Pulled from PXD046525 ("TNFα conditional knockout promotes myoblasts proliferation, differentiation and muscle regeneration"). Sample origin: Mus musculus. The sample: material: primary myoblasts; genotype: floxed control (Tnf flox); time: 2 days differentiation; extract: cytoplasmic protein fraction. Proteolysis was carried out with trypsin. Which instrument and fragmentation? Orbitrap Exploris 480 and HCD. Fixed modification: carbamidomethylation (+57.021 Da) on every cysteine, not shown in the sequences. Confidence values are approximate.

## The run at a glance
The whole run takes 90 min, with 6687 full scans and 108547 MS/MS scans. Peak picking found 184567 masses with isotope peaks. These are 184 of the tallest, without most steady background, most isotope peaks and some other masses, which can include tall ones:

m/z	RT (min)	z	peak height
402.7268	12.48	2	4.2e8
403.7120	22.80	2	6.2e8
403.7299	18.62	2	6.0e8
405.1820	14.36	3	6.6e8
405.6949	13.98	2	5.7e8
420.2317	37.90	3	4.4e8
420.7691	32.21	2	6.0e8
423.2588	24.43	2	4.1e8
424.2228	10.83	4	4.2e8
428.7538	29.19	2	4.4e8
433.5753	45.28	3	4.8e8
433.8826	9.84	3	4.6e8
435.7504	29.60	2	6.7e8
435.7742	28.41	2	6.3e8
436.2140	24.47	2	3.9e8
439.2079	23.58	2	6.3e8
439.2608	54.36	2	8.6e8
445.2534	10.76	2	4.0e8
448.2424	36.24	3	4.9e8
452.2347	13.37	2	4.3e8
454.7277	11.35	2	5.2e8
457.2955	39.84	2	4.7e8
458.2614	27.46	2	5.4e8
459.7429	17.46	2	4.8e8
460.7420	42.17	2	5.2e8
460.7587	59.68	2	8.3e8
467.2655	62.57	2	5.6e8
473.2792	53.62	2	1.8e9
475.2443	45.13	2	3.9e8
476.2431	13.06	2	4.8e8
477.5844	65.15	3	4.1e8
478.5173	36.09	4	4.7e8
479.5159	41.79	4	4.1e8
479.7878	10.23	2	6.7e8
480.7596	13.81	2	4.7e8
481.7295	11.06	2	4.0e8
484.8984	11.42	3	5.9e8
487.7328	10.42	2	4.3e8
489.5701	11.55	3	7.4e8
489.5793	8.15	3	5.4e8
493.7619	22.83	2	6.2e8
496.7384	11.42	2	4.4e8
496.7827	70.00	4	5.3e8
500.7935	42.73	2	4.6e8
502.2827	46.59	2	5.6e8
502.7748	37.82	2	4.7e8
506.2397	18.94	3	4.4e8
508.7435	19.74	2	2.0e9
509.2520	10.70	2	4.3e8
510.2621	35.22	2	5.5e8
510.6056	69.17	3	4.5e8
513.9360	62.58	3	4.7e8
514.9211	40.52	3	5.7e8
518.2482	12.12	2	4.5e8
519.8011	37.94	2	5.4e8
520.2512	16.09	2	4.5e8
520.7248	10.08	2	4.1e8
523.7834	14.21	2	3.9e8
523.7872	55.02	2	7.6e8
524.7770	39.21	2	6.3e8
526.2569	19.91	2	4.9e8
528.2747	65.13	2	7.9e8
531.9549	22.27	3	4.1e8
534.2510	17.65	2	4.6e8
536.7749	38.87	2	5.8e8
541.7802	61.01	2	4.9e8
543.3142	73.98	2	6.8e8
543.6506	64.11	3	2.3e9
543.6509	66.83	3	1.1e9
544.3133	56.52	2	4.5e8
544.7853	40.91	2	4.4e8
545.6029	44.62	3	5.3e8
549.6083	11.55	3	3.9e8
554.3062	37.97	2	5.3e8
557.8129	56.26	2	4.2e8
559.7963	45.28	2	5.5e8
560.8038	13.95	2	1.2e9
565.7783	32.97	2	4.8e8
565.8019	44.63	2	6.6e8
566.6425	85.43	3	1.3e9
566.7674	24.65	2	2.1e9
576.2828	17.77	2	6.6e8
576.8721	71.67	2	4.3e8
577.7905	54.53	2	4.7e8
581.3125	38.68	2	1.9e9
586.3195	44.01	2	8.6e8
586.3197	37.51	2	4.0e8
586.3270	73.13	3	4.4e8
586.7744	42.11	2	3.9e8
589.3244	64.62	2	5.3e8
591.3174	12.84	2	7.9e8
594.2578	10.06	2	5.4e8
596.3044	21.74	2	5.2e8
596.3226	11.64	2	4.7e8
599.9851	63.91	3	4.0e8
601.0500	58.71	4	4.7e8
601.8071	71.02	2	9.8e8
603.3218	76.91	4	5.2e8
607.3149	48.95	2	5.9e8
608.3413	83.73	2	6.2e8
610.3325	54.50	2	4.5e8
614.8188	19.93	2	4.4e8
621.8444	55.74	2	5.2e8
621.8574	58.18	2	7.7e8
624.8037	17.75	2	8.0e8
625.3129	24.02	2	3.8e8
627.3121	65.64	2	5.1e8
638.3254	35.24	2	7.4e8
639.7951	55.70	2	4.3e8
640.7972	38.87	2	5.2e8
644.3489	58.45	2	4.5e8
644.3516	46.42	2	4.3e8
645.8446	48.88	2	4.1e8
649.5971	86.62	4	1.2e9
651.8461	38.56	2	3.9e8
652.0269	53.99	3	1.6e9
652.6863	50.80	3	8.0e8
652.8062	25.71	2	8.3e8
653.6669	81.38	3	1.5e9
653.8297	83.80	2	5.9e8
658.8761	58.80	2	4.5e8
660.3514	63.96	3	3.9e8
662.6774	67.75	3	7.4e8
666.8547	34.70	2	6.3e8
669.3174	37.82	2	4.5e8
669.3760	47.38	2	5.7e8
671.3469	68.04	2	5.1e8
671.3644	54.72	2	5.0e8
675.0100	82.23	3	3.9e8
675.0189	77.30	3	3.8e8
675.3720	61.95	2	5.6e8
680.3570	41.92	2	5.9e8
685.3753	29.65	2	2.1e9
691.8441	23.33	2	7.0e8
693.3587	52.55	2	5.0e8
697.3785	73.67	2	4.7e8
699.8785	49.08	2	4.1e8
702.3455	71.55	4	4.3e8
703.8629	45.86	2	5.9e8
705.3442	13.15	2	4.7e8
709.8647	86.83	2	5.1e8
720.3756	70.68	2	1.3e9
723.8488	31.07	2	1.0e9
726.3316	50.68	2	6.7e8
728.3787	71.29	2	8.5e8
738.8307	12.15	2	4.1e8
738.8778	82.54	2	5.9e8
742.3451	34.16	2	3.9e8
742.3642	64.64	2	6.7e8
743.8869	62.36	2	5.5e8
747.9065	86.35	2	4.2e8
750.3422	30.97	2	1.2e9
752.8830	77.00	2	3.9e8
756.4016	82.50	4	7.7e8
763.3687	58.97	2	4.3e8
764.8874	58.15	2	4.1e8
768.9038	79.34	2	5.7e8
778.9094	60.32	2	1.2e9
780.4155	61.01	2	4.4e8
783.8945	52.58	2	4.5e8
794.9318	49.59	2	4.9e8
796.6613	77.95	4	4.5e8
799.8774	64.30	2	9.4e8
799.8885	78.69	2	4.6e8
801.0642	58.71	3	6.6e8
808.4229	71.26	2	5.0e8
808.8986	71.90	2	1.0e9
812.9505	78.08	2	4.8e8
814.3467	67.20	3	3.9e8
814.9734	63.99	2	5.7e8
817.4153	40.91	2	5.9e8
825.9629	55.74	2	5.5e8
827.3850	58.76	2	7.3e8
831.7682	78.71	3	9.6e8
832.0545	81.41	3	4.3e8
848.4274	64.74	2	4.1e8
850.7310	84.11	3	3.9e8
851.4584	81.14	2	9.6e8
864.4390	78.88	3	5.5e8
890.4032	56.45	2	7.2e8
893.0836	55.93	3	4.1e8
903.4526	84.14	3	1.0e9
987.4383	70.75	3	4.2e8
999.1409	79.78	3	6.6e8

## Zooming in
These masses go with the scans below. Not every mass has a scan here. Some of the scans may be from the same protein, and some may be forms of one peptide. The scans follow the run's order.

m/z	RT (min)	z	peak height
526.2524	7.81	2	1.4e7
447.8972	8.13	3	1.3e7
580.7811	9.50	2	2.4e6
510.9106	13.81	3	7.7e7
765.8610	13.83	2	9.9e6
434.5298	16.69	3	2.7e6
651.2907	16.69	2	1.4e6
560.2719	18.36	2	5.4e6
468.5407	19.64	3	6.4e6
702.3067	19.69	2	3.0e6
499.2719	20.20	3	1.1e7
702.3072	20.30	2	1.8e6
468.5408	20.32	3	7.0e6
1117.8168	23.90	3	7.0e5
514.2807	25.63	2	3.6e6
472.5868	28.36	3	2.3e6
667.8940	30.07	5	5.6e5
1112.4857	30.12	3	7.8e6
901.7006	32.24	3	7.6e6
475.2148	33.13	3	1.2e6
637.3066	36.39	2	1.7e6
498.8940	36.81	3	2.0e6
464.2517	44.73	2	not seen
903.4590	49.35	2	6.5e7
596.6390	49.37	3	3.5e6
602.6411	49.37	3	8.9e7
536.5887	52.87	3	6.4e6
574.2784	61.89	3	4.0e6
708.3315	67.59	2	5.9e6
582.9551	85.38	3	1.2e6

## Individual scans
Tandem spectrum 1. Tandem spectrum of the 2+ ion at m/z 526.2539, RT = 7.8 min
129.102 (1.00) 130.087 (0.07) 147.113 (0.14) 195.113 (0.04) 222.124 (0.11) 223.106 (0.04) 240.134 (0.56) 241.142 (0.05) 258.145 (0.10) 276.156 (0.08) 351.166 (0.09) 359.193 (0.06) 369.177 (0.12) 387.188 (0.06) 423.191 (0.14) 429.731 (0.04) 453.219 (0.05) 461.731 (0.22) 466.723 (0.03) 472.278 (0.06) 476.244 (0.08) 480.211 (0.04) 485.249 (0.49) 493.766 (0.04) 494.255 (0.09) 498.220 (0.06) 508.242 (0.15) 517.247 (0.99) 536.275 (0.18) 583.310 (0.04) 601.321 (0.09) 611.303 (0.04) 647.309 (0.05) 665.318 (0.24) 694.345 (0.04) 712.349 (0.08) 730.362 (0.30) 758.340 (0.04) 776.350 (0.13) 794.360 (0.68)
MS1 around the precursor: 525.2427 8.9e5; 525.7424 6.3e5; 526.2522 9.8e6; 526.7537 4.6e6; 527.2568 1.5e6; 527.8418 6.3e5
Leading candidate: EKEELM(ox)EK - 0.99
Fragment matches:
129.10,y1-H2O
517.25,parent-H2O++
794.36,y6
240.13,b2-H2O
730.36,y6-CH4SO
665.32,y5
461.73,y7++
536.28,y4
423.19,y3
147.11,y1
776.35,b6
369.18,b3-H2O
258.15,b2
601.32,y5-CH4SO
494.26,parent-CH4SO++
276.16,y2
712.35,b6-CH4SO
130.09,y1-NH3
498.22,b4-H2O
359.19,a3
387.19,b3
472.28,y4-CH4SO
647.31,y5-H2O
453.22,y7-NH3++
611.30,b5-H2O
429.73,y7-CH4SO++
758.34,b6-H2O

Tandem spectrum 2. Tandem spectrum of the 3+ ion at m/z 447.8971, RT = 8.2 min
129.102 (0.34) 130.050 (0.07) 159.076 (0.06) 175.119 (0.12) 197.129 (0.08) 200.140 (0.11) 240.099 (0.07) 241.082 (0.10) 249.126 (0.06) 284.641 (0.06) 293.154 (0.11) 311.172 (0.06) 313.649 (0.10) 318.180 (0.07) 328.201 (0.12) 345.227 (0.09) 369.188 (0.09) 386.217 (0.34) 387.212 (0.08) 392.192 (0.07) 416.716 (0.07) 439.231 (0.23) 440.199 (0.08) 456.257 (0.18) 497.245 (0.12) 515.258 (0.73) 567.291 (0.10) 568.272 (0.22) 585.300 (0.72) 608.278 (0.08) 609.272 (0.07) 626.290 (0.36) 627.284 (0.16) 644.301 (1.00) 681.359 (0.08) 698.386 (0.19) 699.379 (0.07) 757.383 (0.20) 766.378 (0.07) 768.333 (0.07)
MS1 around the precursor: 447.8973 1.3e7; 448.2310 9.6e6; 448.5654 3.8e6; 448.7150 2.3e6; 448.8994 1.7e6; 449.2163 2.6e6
Leading candidate: KAQQELEEQT(-h2o)R - 0.85; or anything else - 0.15
Fragment matches:
644.30,y5
515.26,y4
585.30,b5
626.29,y5-H2O
386.22,y3
439.23,b4-NH3
568.27,b5-NH3
757.38,y6
698.39,b6
456.26,b4
627.28,y5-NH3
328.20,b3
497.25,y4-H2O
175.12,y1
293.15,b5++
200.14,b2
313.65,y5-H2O++
567.29,b5-H2O
369.19,y3-NH3
681.36,b6-NH3
249.13,y4-H2O++
284.64,b5-NH3++
311.17,b3-NH3

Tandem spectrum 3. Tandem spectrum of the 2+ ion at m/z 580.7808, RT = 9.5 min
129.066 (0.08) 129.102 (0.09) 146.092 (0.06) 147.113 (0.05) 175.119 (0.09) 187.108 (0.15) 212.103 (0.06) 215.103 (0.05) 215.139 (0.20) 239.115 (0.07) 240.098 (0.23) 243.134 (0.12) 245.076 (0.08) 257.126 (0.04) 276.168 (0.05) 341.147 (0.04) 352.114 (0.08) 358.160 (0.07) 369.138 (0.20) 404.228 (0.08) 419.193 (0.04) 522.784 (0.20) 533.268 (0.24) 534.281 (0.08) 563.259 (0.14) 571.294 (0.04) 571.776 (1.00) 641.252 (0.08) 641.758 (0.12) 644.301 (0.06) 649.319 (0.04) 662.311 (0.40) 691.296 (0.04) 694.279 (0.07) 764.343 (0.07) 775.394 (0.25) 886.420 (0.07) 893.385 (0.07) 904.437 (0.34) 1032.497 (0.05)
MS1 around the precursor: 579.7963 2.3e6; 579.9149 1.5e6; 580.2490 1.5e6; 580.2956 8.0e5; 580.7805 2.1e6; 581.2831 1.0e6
Leading candidate: QQELEEQTR - 0.99
Fragment matches:
571.78,parent-H2O++
662.31,y5
904.44,y7
775.39,y6
533.27,y4
240.10,b2-NH3
215.14,internal EL-CO
369.14,b3-NH3
243.13,internal EL
175.12,y1
404.23,y3
239.12,b2-H2O
886.42,y7-H2O
644.30,y5-H2O
276.17,y2
1032.50,y8
257.13,b2

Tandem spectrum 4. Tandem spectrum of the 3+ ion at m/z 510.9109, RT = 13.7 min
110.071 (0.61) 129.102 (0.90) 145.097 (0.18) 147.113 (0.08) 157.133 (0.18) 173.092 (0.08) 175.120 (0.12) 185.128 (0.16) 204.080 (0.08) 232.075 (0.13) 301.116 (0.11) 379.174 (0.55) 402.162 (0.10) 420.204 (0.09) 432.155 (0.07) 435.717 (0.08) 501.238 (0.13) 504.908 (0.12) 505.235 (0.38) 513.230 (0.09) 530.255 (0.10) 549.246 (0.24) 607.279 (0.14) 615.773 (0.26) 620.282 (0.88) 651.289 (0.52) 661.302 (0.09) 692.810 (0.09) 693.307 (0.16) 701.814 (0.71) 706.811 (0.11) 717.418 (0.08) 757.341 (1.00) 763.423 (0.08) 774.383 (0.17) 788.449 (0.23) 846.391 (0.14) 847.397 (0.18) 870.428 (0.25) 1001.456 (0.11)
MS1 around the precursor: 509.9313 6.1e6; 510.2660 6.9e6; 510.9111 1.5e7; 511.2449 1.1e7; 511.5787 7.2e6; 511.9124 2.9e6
Leading candidate: KTANDMIHAENMR - 0.99
Fragment matches:
757.34,y6
620.28,y5
701.81,y12++
110.07,imm(H)
379.17,y6++
651.29,y11++
505.24,parent-NH3+++
615.77,y10++
870.43,y7
549.25,y4
145.10,internal TA-CO
774.38,b7
693.31,y12-NH3++
501.24,y8++
175.12,y1
504.91,parent-H2O+++
301.12,internal AND
530.26,b5
402.16,internal TAND
661.30,b6
692.81,y12-H2O++
420.20,y3
513.23,b5-NH3
435.72,y7++
173.09,internal TA
432.16,internal ANDM

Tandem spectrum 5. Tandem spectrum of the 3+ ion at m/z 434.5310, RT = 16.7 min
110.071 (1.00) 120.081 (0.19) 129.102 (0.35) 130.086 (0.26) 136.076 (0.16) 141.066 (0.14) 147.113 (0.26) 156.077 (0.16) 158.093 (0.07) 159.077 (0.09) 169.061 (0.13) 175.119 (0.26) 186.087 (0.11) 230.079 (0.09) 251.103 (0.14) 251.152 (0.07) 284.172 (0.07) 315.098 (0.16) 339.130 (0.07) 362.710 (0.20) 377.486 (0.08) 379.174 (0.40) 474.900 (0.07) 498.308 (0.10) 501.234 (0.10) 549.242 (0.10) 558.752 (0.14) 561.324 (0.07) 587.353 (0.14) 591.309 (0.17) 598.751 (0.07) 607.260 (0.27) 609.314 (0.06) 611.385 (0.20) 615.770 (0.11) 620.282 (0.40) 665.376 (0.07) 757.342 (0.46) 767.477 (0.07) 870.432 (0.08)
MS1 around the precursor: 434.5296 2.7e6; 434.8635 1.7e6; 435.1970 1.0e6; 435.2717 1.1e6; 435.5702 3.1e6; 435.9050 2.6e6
Relative to scan 4, this peptide measures about 229.14 Da lighter. Recurring here: that scan's y1, y4, y5, y6, y6++, y7, y8++ and y10++.
Leading candidate: ANDMIHAENMR - 0.99
Fragment matches:
110.07,imm(H)
757.34,y6
379.17,y6++
620.28,y5
607.26,y10-NH3++
175.12,y1
558.75,y9++
169.06,b2-NH3
186.09,b2
615.77,y10++
549.24,y4
501.23,y8++
230.08,internal ND
870.43,y7
158.09,a2
251.15,internal IH

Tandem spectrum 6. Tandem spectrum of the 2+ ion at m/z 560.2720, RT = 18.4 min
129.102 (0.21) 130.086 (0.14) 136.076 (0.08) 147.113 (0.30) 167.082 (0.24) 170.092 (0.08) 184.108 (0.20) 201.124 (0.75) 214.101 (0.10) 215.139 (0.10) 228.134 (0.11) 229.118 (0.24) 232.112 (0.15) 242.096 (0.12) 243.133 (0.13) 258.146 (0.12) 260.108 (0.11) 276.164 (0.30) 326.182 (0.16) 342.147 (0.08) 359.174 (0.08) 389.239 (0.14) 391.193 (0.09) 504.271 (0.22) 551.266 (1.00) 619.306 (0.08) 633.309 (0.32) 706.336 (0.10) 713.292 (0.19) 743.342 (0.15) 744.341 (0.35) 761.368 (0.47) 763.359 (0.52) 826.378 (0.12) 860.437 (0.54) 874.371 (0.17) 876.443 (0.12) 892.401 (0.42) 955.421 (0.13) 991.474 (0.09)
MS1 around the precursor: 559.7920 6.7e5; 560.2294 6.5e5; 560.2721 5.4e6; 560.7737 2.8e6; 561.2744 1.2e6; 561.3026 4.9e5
Leading candidate: QMVQEDLEK - 0.99
Fragment matches:
551.27,parent-H2O++
201.12,internal DL-CO
860.44,y7
761.37,y6
744.34,y6-NH3
633.31,y5
147.11,y1
229.12,internal DL
504.27,y4
129.10,y1-H2O
713.29,b6-H2O
232.11,a2
130.09,y1-NH3
389.24,y3
243.13,internal LE
955.42,b8-H2O
826.38,b7-H2O
258.15,y2-H2O
242.10,b2-H2O
228.13,internal VQ
260.11,b2
215.14,internal LE-CO
991.47,y8
359.17,b3
342.15,b3-NH3

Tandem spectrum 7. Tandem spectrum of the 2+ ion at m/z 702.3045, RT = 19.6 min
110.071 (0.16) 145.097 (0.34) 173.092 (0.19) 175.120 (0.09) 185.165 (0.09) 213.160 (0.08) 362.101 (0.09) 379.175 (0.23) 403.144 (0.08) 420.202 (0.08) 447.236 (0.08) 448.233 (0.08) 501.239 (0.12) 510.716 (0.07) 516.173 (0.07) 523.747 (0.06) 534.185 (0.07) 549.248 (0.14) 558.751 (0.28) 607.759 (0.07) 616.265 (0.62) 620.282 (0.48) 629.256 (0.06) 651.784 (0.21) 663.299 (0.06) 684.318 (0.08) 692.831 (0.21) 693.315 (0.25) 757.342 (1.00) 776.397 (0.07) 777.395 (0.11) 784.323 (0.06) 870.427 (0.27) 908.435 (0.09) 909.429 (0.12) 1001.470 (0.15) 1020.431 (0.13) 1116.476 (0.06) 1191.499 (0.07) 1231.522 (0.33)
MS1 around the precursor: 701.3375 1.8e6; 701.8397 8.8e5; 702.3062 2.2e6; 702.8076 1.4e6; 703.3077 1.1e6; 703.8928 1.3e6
Relative to scan 5, this peptide measures about 102.02 Da heavier. Shared peaks include that scan's y1, y4, y5, y6, y6++, y7, y8++ and y9++.
Leading candidate: TAN(deam)DMIHAENMR - 0.99
Fragment matches:
757.34,y6
616.27,y10++
620.28,y5
145.10,a2
1231.52,y10
558.75,y9++
870.43,y7
379.18,y6++
651.78,y11++
173.09,b2
110.07,imm(H)
1001.47,y8
549.25,y4
501.24,y8++
175.12,y1
362.10,internal N(deam)DM
420.20,y3
403.14,b4
516.17,b5-H2O
534.19,b5
607.76,y10-NH3++
629.26,b6-H2O
784.32,b7

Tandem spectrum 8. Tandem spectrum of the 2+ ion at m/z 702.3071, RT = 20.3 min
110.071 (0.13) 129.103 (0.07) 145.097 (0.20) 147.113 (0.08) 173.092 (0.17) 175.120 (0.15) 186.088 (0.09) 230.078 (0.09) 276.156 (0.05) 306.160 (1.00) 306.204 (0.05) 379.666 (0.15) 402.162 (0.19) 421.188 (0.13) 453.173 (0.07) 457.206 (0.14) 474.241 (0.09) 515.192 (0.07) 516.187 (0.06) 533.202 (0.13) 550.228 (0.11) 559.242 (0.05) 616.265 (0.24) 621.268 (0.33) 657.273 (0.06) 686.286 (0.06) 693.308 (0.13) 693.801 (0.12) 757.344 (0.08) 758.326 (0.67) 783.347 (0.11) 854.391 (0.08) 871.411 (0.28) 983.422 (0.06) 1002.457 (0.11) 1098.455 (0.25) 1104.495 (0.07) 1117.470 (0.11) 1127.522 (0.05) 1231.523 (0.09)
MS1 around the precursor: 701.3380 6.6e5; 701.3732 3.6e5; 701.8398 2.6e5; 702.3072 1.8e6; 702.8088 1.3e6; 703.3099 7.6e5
The same precursor as scan 7. A modification may sit on another residue here, which would move the fragments between the two sites. Recurring here: that scan's b2, y1, y10 and y10++.
Leading candidate: TANDMIHAEN(deam)MR - 0.99
Fragment matches:
306.16,y2
758.33,y6
621.27,y5
871.41,y7
1098.46,b10
616.27,y10++
145.10,a2
402.16,b4
173.09,b2
379.67,y6++
175.12,y1
533.20,b5
110.07,imm(H)
421.19,y3
693.31,parent-H2O++
693.80,parent-NH3++
783.35,b7
550.23,y4
1002.46,y8
1117.47,y9
1231.52,y10
186.09,internal AN
230.08,internal ND
854.39,b8
515.19,b5-H2O
453.17,internal HAEN(deam)
983.42,b9
559.24,y9++

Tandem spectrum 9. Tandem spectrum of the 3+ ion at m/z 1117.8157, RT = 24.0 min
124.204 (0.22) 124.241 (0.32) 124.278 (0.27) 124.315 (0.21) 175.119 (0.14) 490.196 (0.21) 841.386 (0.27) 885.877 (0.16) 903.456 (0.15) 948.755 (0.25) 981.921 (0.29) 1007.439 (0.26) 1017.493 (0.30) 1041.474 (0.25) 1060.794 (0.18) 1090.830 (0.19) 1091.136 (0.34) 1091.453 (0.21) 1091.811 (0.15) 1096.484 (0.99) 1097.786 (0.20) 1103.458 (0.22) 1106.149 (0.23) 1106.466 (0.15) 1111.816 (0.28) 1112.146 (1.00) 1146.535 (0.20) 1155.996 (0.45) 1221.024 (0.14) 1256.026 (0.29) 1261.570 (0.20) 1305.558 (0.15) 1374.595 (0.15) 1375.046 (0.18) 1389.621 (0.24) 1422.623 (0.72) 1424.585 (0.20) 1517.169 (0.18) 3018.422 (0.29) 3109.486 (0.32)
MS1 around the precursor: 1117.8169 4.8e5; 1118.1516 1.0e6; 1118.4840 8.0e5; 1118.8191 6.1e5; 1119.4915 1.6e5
Leading candidate: TAM(ox)STPHVAEPAENEHDEQDENGAEASAELR - 0.90
Fragment matches:
1112.15,parent-NH3+++
1096.48,parent-CH4SO+++
1422.62,y26++
1156.00,y21++
1017.49,y10
1256.03,y23++
981.92,b18++
1111.82,parent-H2O+++
841.39,b8
1007.44,y18++
1041.47,b10
1389.62,y13
1103.46,b20++
490.20,b5-H2O
1146.54,y11
1261.57,y12
885.88,y16++
903.46,y9
1305.56,y24++
175.12,y1

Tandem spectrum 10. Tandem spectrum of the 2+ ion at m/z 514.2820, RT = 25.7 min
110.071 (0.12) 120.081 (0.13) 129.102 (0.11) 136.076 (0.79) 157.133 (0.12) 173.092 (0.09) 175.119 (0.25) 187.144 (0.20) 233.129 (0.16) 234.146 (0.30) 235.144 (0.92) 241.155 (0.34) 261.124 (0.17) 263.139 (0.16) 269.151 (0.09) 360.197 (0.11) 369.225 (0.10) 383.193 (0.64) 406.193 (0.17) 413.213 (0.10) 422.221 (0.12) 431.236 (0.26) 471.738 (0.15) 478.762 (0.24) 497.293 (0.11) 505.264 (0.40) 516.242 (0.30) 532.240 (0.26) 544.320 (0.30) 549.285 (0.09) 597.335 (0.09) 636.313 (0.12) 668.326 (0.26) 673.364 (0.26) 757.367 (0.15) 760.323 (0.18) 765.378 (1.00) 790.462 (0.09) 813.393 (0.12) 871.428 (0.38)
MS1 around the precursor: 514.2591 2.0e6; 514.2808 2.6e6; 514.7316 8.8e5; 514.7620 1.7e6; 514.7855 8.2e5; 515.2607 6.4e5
Leading candidate: ALT(-h2o)SELANAR - 0.50; or ALTS(-h2o)ELANAR - 0.40
Same sequence; the site is what is uncertain.
Fragment matches under the best match:
765.38,b8-NH3
544.32,y5
673.36,y6
431.24,y4
175.12,y1
478.76,y9++
422.22,y8++
157.13,a2
360.20,y3
413.21,y8-H2O++

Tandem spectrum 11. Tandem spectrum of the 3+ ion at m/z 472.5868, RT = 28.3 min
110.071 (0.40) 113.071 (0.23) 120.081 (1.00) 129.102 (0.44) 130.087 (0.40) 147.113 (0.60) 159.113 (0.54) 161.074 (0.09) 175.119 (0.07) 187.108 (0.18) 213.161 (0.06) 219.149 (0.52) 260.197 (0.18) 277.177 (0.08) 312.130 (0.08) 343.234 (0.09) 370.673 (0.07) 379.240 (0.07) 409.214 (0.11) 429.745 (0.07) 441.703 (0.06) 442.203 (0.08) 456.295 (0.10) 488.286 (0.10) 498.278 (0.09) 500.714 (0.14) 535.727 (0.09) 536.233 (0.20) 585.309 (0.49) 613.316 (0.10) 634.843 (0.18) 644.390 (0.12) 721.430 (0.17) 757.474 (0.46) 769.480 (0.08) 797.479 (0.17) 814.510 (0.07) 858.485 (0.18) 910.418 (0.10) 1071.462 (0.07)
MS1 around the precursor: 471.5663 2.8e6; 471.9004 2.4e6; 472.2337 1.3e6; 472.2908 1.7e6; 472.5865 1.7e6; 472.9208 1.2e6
Leading candidate: FVSSHHGFSGILK - 0.99
Fragment matches:
120.08,imm(F)
147.11,y1
219.15,a2
585.31,y11++
129.10,y1-H2O
130.09,y1-NH3
110.07,imm(H)
634.84,y12++
260.20,y2
858.49,y8
721.43,y7
498.28,y9++
312.13,internal SSH
429.75,y8++
Probably co-isolated: SVIRPPFK/2 at m/z 472.29, with b2 187.11, b4 456.30, y4 488.29, y5 644.39, y6 757.47

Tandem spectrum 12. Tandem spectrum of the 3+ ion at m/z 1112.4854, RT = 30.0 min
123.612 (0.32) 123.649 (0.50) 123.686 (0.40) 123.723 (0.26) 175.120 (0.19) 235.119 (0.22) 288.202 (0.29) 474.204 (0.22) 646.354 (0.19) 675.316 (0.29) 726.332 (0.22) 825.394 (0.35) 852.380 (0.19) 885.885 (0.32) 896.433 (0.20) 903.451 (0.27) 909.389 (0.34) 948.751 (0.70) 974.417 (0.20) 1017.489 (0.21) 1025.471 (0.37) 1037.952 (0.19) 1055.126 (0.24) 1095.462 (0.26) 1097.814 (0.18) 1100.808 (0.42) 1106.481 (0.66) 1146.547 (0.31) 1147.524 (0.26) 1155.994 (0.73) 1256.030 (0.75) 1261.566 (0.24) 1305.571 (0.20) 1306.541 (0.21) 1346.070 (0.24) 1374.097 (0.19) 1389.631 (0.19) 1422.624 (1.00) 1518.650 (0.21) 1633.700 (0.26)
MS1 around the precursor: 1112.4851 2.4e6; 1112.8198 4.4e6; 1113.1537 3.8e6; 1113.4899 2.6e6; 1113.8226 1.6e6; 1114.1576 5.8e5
Compared with scan 9, the neutral mass is about 15.99 Da lighter. Shared peaks include scan 9's y11, y12, y13, y16++, y21++, y23++, y24++ and y26++. Moved by the same mass, divided by the ion's charge: scan 9's b8 to 825.39, b10 to 1025.47, b20++ to 1095.46.
Leading candidate: TAMSTPHVAEPAENEHDEQDENGAEASAELR - 0.99
Fragment matches:
1422.62,y26++
1256.03,y23++
1155.99,y21++
1106.48,parent-H2O+++
1025.47,b10
825.39,b8
909.39,b17++
885.89,y16++
1146.55,y11
288.20,y2
903.45,y9
1095.46,b20++
1633.70,y15
1055.13,y29+++
1261.57,y12
726.33,b7
235.12,internal PH
474.20,b5-H2O
1518.65,y14
1017.49,y10
1305.57,y24++
896.43,b9
646.35,y6
1374.10,y25++
175.12,y1
1389.63,y13
1037.95,b19++

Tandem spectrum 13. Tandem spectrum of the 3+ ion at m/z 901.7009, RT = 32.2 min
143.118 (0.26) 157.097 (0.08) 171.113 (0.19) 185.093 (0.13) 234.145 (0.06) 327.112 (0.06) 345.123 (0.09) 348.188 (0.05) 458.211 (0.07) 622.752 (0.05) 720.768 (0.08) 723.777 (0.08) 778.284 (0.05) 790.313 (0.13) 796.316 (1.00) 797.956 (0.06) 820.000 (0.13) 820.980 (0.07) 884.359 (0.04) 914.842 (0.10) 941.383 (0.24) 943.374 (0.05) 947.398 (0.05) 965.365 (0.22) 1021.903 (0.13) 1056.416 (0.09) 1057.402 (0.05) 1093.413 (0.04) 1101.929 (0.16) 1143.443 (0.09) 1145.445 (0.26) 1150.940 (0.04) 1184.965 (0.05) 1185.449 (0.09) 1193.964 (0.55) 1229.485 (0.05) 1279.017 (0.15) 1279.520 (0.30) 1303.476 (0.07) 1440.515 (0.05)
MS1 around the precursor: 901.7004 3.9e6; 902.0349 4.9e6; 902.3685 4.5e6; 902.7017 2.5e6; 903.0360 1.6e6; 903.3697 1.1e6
Leading candidate: unassigned

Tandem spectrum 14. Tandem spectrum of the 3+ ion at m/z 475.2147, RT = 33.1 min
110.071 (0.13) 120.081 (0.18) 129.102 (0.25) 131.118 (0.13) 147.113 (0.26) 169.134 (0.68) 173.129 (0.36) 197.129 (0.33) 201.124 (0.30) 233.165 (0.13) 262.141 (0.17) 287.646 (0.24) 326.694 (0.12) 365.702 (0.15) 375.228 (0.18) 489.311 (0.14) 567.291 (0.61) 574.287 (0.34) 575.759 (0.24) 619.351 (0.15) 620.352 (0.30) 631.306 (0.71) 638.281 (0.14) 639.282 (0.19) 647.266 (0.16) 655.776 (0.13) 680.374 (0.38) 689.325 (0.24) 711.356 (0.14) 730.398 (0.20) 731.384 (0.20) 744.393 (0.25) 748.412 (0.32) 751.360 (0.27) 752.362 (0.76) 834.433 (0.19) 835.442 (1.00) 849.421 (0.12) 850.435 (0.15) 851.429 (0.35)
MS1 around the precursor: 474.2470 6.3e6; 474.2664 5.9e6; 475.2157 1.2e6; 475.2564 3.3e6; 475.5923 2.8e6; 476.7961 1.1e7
Leading candidate: LCMGNHELYMR - 0.60; or anything else - 0.40
Fragment matches:
575.76,y9++
647.27,y10-NH3++
711.36,y5
655.78,y10++
110.07,imm(H)

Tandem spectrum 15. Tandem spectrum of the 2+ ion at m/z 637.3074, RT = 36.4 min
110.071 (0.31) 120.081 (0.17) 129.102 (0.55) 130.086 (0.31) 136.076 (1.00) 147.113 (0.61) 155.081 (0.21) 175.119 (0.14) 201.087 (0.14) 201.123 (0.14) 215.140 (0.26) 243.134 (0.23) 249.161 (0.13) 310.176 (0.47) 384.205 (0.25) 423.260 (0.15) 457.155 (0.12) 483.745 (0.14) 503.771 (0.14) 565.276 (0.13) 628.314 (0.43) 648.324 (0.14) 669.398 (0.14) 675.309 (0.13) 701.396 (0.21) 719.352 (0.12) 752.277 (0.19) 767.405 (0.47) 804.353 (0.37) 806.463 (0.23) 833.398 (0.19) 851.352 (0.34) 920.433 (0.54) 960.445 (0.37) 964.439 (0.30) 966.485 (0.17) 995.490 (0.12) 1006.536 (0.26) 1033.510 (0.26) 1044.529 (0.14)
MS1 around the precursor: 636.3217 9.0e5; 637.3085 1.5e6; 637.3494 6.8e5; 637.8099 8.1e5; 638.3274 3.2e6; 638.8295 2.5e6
Leading candidate: GSYCHFVLYK - 0.99
Fragment matches:
136.08,imm(Y)
147.11,y1
129.10,y1-H2O
310.18,y2
851.35,b7
110.07,imm(H)
130.09,y1-NH3
964.44,b8
384.21,internal HFV
806.46,y6
752.28,b6
966.49,y7
120.08,imm(F)
423.26,y3
483.75,y7++
669.40,y5
565.28,y8++

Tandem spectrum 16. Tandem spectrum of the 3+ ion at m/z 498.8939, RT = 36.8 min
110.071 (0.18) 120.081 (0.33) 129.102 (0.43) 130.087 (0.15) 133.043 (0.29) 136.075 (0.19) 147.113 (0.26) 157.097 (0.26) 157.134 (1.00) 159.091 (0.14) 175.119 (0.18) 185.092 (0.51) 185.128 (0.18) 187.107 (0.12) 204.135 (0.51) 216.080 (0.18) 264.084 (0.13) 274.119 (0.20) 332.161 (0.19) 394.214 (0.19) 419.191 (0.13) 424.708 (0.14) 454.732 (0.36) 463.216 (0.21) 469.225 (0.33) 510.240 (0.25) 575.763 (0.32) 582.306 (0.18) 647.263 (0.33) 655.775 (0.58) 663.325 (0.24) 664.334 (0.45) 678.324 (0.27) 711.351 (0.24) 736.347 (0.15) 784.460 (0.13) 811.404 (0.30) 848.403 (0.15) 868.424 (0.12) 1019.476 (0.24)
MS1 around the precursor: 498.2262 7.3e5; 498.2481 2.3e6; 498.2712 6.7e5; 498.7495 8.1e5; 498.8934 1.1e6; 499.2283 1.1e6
Leading candidate: ALCMGNHELYMR - 0.99
Fragment matches:
157.13,a2
655.78,y10++
469.23,y3
647.26,b6
575.76,y9++
133.04,imm(C(cam))
510.24,y8++
711.35,y5
1019.48,y8
136.08,imm(Y)
185.13,b2
582.31,y4
175.12,y1
110.07,imm(H)
848.40,y6
424.71,y6++

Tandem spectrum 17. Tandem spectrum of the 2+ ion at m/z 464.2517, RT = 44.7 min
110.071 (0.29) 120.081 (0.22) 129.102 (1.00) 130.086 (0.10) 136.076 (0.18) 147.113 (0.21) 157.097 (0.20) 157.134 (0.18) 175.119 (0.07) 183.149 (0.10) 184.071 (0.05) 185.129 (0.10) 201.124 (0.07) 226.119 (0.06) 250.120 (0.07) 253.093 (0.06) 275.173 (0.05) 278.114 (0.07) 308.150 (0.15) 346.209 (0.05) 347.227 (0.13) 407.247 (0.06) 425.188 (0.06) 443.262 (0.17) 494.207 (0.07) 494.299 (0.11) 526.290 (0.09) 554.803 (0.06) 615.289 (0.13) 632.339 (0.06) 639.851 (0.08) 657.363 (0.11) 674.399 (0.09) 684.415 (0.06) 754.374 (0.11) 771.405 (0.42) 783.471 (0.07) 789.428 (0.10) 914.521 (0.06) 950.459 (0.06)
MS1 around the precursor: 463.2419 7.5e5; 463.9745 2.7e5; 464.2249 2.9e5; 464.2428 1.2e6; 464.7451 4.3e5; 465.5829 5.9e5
Leading candidate: GVNYFSIK - 0.99
Fragment matches:
129.10,a2
771.41,y6
120.08,imm(F)
147.11,y1
157.10,b2
136.08,imm(Y)
347.23,y3
494.30,y4
754.37,y6-NH3
657.36,y5
130.09,y1-NH3
250.12,internal NY-CO
278.11,internal NY
201.12,internal SI

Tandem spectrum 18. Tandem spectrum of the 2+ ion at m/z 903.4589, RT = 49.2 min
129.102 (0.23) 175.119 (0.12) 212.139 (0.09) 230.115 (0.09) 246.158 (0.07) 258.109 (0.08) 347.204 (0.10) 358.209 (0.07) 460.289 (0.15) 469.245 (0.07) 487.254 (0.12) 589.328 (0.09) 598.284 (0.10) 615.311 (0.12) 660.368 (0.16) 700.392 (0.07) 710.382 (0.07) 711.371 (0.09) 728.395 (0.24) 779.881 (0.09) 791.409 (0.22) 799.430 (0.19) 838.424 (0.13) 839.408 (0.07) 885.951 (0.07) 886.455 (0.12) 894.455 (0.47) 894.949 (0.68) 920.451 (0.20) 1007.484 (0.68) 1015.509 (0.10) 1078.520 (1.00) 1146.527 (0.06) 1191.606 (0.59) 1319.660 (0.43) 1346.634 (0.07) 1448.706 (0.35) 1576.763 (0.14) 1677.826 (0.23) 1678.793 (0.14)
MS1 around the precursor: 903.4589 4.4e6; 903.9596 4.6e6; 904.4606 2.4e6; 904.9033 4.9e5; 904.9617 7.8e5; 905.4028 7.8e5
Leading candidate: KTQEQLASEMAELTAR - 0.99
Fragment matches:
1078.52,y10
894.95,parent-NH3++
1007.48,y9
1191.61,y11
894.46,parent-H2O++
1319.66,y12
1448.71,y13
728.40,b6
1677.83,y15
791.41,y7
920.45,y8
799.43,b7
660.37,y6
460.29,y4
1576.76,y14
175.12,y1
615.31,b5
487.25,b4
1015.51,b9
598.28,b5-NH3
347.20,y3
779.88,y14-H2O++
589.33,y5
230.12,internal TQ
711.37,b6-NH3
212.14,b2-H2O
258.11,internal QE
839.41,y15++
1346.63,b12
710.38,b6-H2O
246.16,y2
358.21,b3
469.25,b4-H2O

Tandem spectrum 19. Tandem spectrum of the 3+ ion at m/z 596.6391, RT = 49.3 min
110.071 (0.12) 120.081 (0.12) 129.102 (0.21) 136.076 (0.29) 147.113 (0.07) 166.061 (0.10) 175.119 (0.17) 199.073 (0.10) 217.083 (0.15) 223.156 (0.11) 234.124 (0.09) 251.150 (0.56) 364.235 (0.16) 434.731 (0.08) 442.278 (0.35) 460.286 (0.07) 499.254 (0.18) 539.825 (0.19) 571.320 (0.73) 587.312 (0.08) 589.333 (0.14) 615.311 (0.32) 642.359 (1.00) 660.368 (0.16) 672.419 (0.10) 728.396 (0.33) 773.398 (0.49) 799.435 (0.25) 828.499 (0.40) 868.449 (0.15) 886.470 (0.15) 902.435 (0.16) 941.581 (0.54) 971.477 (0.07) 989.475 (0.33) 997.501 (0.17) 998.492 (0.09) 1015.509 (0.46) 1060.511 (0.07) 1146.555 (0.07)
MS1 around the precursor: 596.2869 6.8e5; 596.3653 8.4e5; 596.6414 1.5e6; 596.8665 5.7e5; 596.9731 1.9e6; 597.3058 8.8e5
Leading candidate: none found

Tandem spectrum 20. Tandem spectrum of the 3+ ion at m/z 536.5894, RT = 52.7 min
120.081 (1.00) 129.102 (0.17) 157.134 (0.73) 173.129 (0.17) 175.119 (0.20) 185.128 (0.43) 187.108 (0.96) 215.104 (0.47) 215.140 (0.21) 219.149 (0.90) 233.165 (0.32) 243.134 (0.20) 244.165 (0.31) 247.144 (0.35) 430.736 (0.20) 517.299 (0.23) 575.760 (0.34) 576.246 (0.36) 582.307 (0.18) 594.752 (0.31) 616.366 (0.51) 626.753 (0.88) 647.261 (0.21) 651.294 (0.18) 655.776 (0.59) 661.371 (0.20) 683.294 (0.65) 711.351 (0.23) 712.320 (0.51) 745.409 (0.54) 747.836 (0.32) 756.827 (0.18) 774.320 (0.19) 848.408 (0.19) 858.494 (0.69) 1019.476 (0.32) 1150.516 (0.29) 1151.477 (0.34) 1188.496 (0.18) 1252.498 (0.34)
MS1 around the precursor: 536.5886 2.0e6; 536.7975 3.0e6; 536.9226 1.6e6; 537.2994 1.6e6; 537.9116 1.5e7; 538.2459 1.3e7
Compared with scan 16, the neutral mass is about 113.09 Da heavier. The peaks in common include that scan's y1, y4, y5, y6, y8, y9++ and y10++.
Leading candidate: LALCMGNHELYMR - 0.99
Fragment matches:
157.13,a2
655.78,y10++
712.32,y11++
185.13,b2
575.76,y9++
747.84,y12++
1019.48,y8
1150.52,y9
711.35,y5
647.26,y10-NH3++
175.12,y1
848.41,y6
582.31,y4

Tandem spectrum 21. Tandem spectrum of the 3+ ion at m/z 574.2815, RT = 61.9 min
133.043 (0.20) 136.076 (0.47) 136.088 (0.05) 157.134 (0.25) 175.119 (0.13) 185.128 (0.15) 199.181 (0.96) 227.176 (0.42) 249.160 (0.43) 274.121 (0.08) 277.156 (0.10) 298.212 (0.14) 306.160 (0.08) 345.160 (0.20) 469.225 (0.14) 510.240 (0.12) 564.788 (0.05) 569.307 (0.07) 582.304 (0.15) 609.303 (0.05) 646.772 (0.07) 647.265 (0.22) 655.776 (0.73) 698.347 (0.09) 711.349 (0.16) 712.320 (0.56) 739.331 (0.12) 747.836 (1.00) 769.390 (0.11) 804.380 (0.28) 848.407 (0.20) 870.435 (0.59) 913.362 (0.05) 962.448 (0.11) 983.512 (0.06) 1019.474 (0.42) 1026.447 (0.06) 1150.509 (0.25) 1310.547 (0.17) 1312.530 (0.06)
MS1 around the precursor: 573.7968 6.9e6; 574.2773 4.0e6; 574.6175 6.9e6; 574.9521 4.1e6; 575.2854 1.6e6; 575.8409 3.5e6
Against scan 20, this peptide measures about 113.08 Da heavier. The peaks in common include scan 20's y4, y5, y6, y8, y9, y10++, y11++ and y12++. Shifted by that mass: that scan's b2 to 298.21 (b3 here).
Leading candidate: ILALCMGNHELYMR - 0.99
Fragment matches:
747.84,y12++
199.18,a2
655.78,y10++
712.32,y11++
136.08,imm(Y)
249.16,internal LY-CO
227.18,b2
1019.47,y8
804.38,y13++
157.13,internal LA-CO
1150.51,y9
647.27,y10-NH3++
133.04,imm(C(cam))
848.41,y6
345.16,internal ALC
1310.55,y10
711.35,y5
582.30,y4
185.13,internal LA
469.23,y3
298.21,b3
175.12,y1
510.24,y8++
739.33,y12-NH3++
962.45,y7
277.16,internal LY
274.12,internal LC
306.16,y2
646.77,y10-H2O++

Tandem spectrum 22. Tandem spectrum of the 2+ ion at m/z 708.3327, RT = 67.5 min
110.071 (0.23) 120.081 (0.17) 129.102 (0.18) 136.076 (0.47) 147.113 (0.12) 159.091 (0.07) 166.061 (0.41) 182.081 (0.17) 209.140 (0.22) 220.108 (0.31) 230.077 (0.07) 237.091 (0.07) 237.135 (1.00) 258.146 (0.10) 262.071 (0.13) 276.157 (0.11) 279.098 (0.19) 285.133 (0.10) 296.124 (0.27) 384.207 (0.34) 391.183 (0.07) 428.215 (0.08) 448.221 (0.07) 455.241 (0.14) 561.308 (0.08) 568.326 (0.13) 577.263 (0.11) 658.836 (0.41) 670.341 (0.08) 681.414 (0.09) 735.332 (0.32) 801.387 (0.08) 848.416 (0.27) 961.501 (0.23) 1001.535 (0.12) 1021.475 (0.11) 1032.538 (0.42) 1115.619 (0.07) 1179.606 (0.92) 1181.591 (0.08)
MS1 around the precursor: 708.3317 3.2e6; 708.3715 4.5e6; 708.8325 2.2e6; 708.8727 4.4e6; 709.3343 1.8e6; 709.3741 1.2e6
Leading candidate: IAQDLEMYGVNY - 0.95
Fragment matches:
136.08,imm(Y)
296.12,y2
279.10,y2-NH3
182.08,y1
1021.48,b9
801.39,b7
670.34,b6
428.22,b4

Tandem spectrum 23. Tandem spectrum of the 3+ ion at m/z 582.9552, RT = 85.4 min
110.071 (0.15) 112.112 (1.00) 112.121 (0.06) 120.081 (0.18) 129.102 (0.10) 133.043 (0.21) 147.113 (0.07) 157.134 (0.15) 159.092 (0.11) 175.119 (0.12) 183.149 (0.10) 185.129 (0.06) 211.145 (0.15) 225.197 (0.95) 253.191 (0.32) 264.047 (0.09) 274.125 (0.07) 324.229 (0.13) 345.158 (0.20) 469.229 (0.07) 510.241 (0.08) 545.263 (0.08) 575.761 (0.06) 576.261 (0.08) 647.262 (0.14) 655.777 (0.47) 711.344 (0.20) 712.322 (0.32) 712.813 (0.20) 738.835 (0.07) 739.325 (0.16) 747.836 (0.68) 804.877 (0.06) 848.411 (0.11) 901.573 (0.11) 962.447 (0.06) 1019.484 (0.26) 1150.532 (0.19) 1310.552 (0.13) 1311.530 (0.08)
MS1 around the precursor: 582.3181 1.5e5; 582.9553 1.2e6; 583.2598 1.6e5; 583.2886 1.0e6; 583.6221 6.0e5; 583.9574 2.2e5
Against scan 21, the neutral mass is about 26.02 Da heavier. The peaks in common include that scan's y7, y8, y8++, y9, y10, y10++, y11++ and y12++. Moved by the same mass: that scan's b2 to 253.19, b3 to 324.23.
Leading candidate: (+26)-ILALCMGNHELYMR - 0.70; or anything else - 0.30
Fragment matches:
112.11,a1
225.20,a2
747.84,y12++
655.78,y10++
712.32,y11++
253.19,b2
1019.48,y8
133.04,imm(C(cam))
711.34,y5
345.16,internal ALC
1150.53,y9
739.33,y12-NH3++
157.13,internal LA-CO
110.07,imm(H)
647.26,y10-NH3++
1310.55,y10
324.23,b3
175.12,y1
848.41,y6
576.26,y9++ 13C
510.24,y8++
469.23,y3
738.84,y12-H2O++
274.13,internal LC
575.76,y9++
185.13,internal LA
962.45,y7

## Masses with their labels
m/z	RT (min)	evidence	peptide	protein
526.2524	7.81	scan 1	EKEELM(ox)EK	Msn
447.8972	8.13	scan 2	KAQQELEEQT(-h2o)R	Msn
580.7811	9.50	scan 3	QQELEEQTR	Msn
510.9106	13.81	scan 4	KTANDMIHAENMR	Msn
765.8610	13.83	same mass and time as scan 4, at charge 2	KTANDMIHAENMR	Msn
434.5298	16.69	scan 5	ANDMIHAENMR	Msn
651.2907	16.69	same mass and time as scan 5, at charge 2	ANDMIHAENMR	Msn
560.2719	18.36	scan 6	QMVQEDLEK	Msn
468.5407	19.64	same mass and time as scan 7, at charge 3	TAN(deam)DMIHAENMR	Msn
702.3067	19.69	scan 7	TAN(deam)DMIHAENMR	Msn
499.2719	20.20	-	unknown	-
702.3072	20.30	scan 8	TANDMIHAEN(deam)MR	Msn
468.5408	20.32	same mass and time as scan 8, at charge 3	TANDMIHAEN(deam)MR	Msn
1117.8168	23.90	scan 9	TAM(ox)STPHVAEPAENEHDEQDENGAEASAELR	Msn
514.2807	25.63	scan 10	ALT(-h2o)SELANAR (site uncertain)	Msn
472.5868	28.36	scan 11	FVSSHHGFSGILK	Pus7
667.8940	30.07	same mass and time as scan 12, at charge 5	TAMSTPHVAEPAENEHDEQDENGAEASAELR	Msn
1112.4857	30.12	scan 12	TAMSTPHVAEPAENEHDEQDENGAEASAELR	Msn
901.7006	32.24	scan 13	unknown	-
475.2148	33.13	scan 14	LCMGNHELYMR (uncertain)	Msn (or a close relative), if the peptide is right
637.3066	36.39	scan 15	GSYCHFVLYK	Pus7
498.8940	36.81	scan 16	ALCMGNHELYMR	Msn (or a close relative)
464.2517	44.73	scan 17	GVNYFSIK	Msn
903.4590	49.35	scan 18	KTQEQLASEMAELTAR	Msn
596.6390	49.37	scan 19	unknown	-
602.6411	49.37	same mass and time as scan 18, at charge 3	KTQEQLASEMAELTAR	Msn
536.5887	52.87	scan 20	LALCMGNHELYMR	Msn (or a close relative)
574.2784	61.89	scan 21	ILALCMGNHELYMR	Msn (or a close relative)
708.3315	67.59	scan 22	IAQDLEMYGVNY	Msn (or a close relative)
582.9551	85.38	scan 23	(+26)-ILALCMGNHELYMR (uncertain)	Msn (or a close relative), if the peptide is right

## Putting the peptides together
- Scans 1, 2, 3, 4, 5, 6, 7, 8, 9, 10, 12, 16, 17, 18, 20, 21 and 22: 15 peptides of Moesin (Msn, P26041). These scans cover residues 194-209, 280-293, 343-350, 360-370, 412-427, 450-458, 465-495, 524-533 and 538-550 of its 577 residues. 4 of the peptides could also come from a close relative. Scans 14 and 23 may belong here too.
- Scans 11 and 15: 2 peptides of Pseudouridylate synthase 7 homolog (Pus7, Q91VU7). These scans cover residues 118-130 and 254-263 of its 660 residues.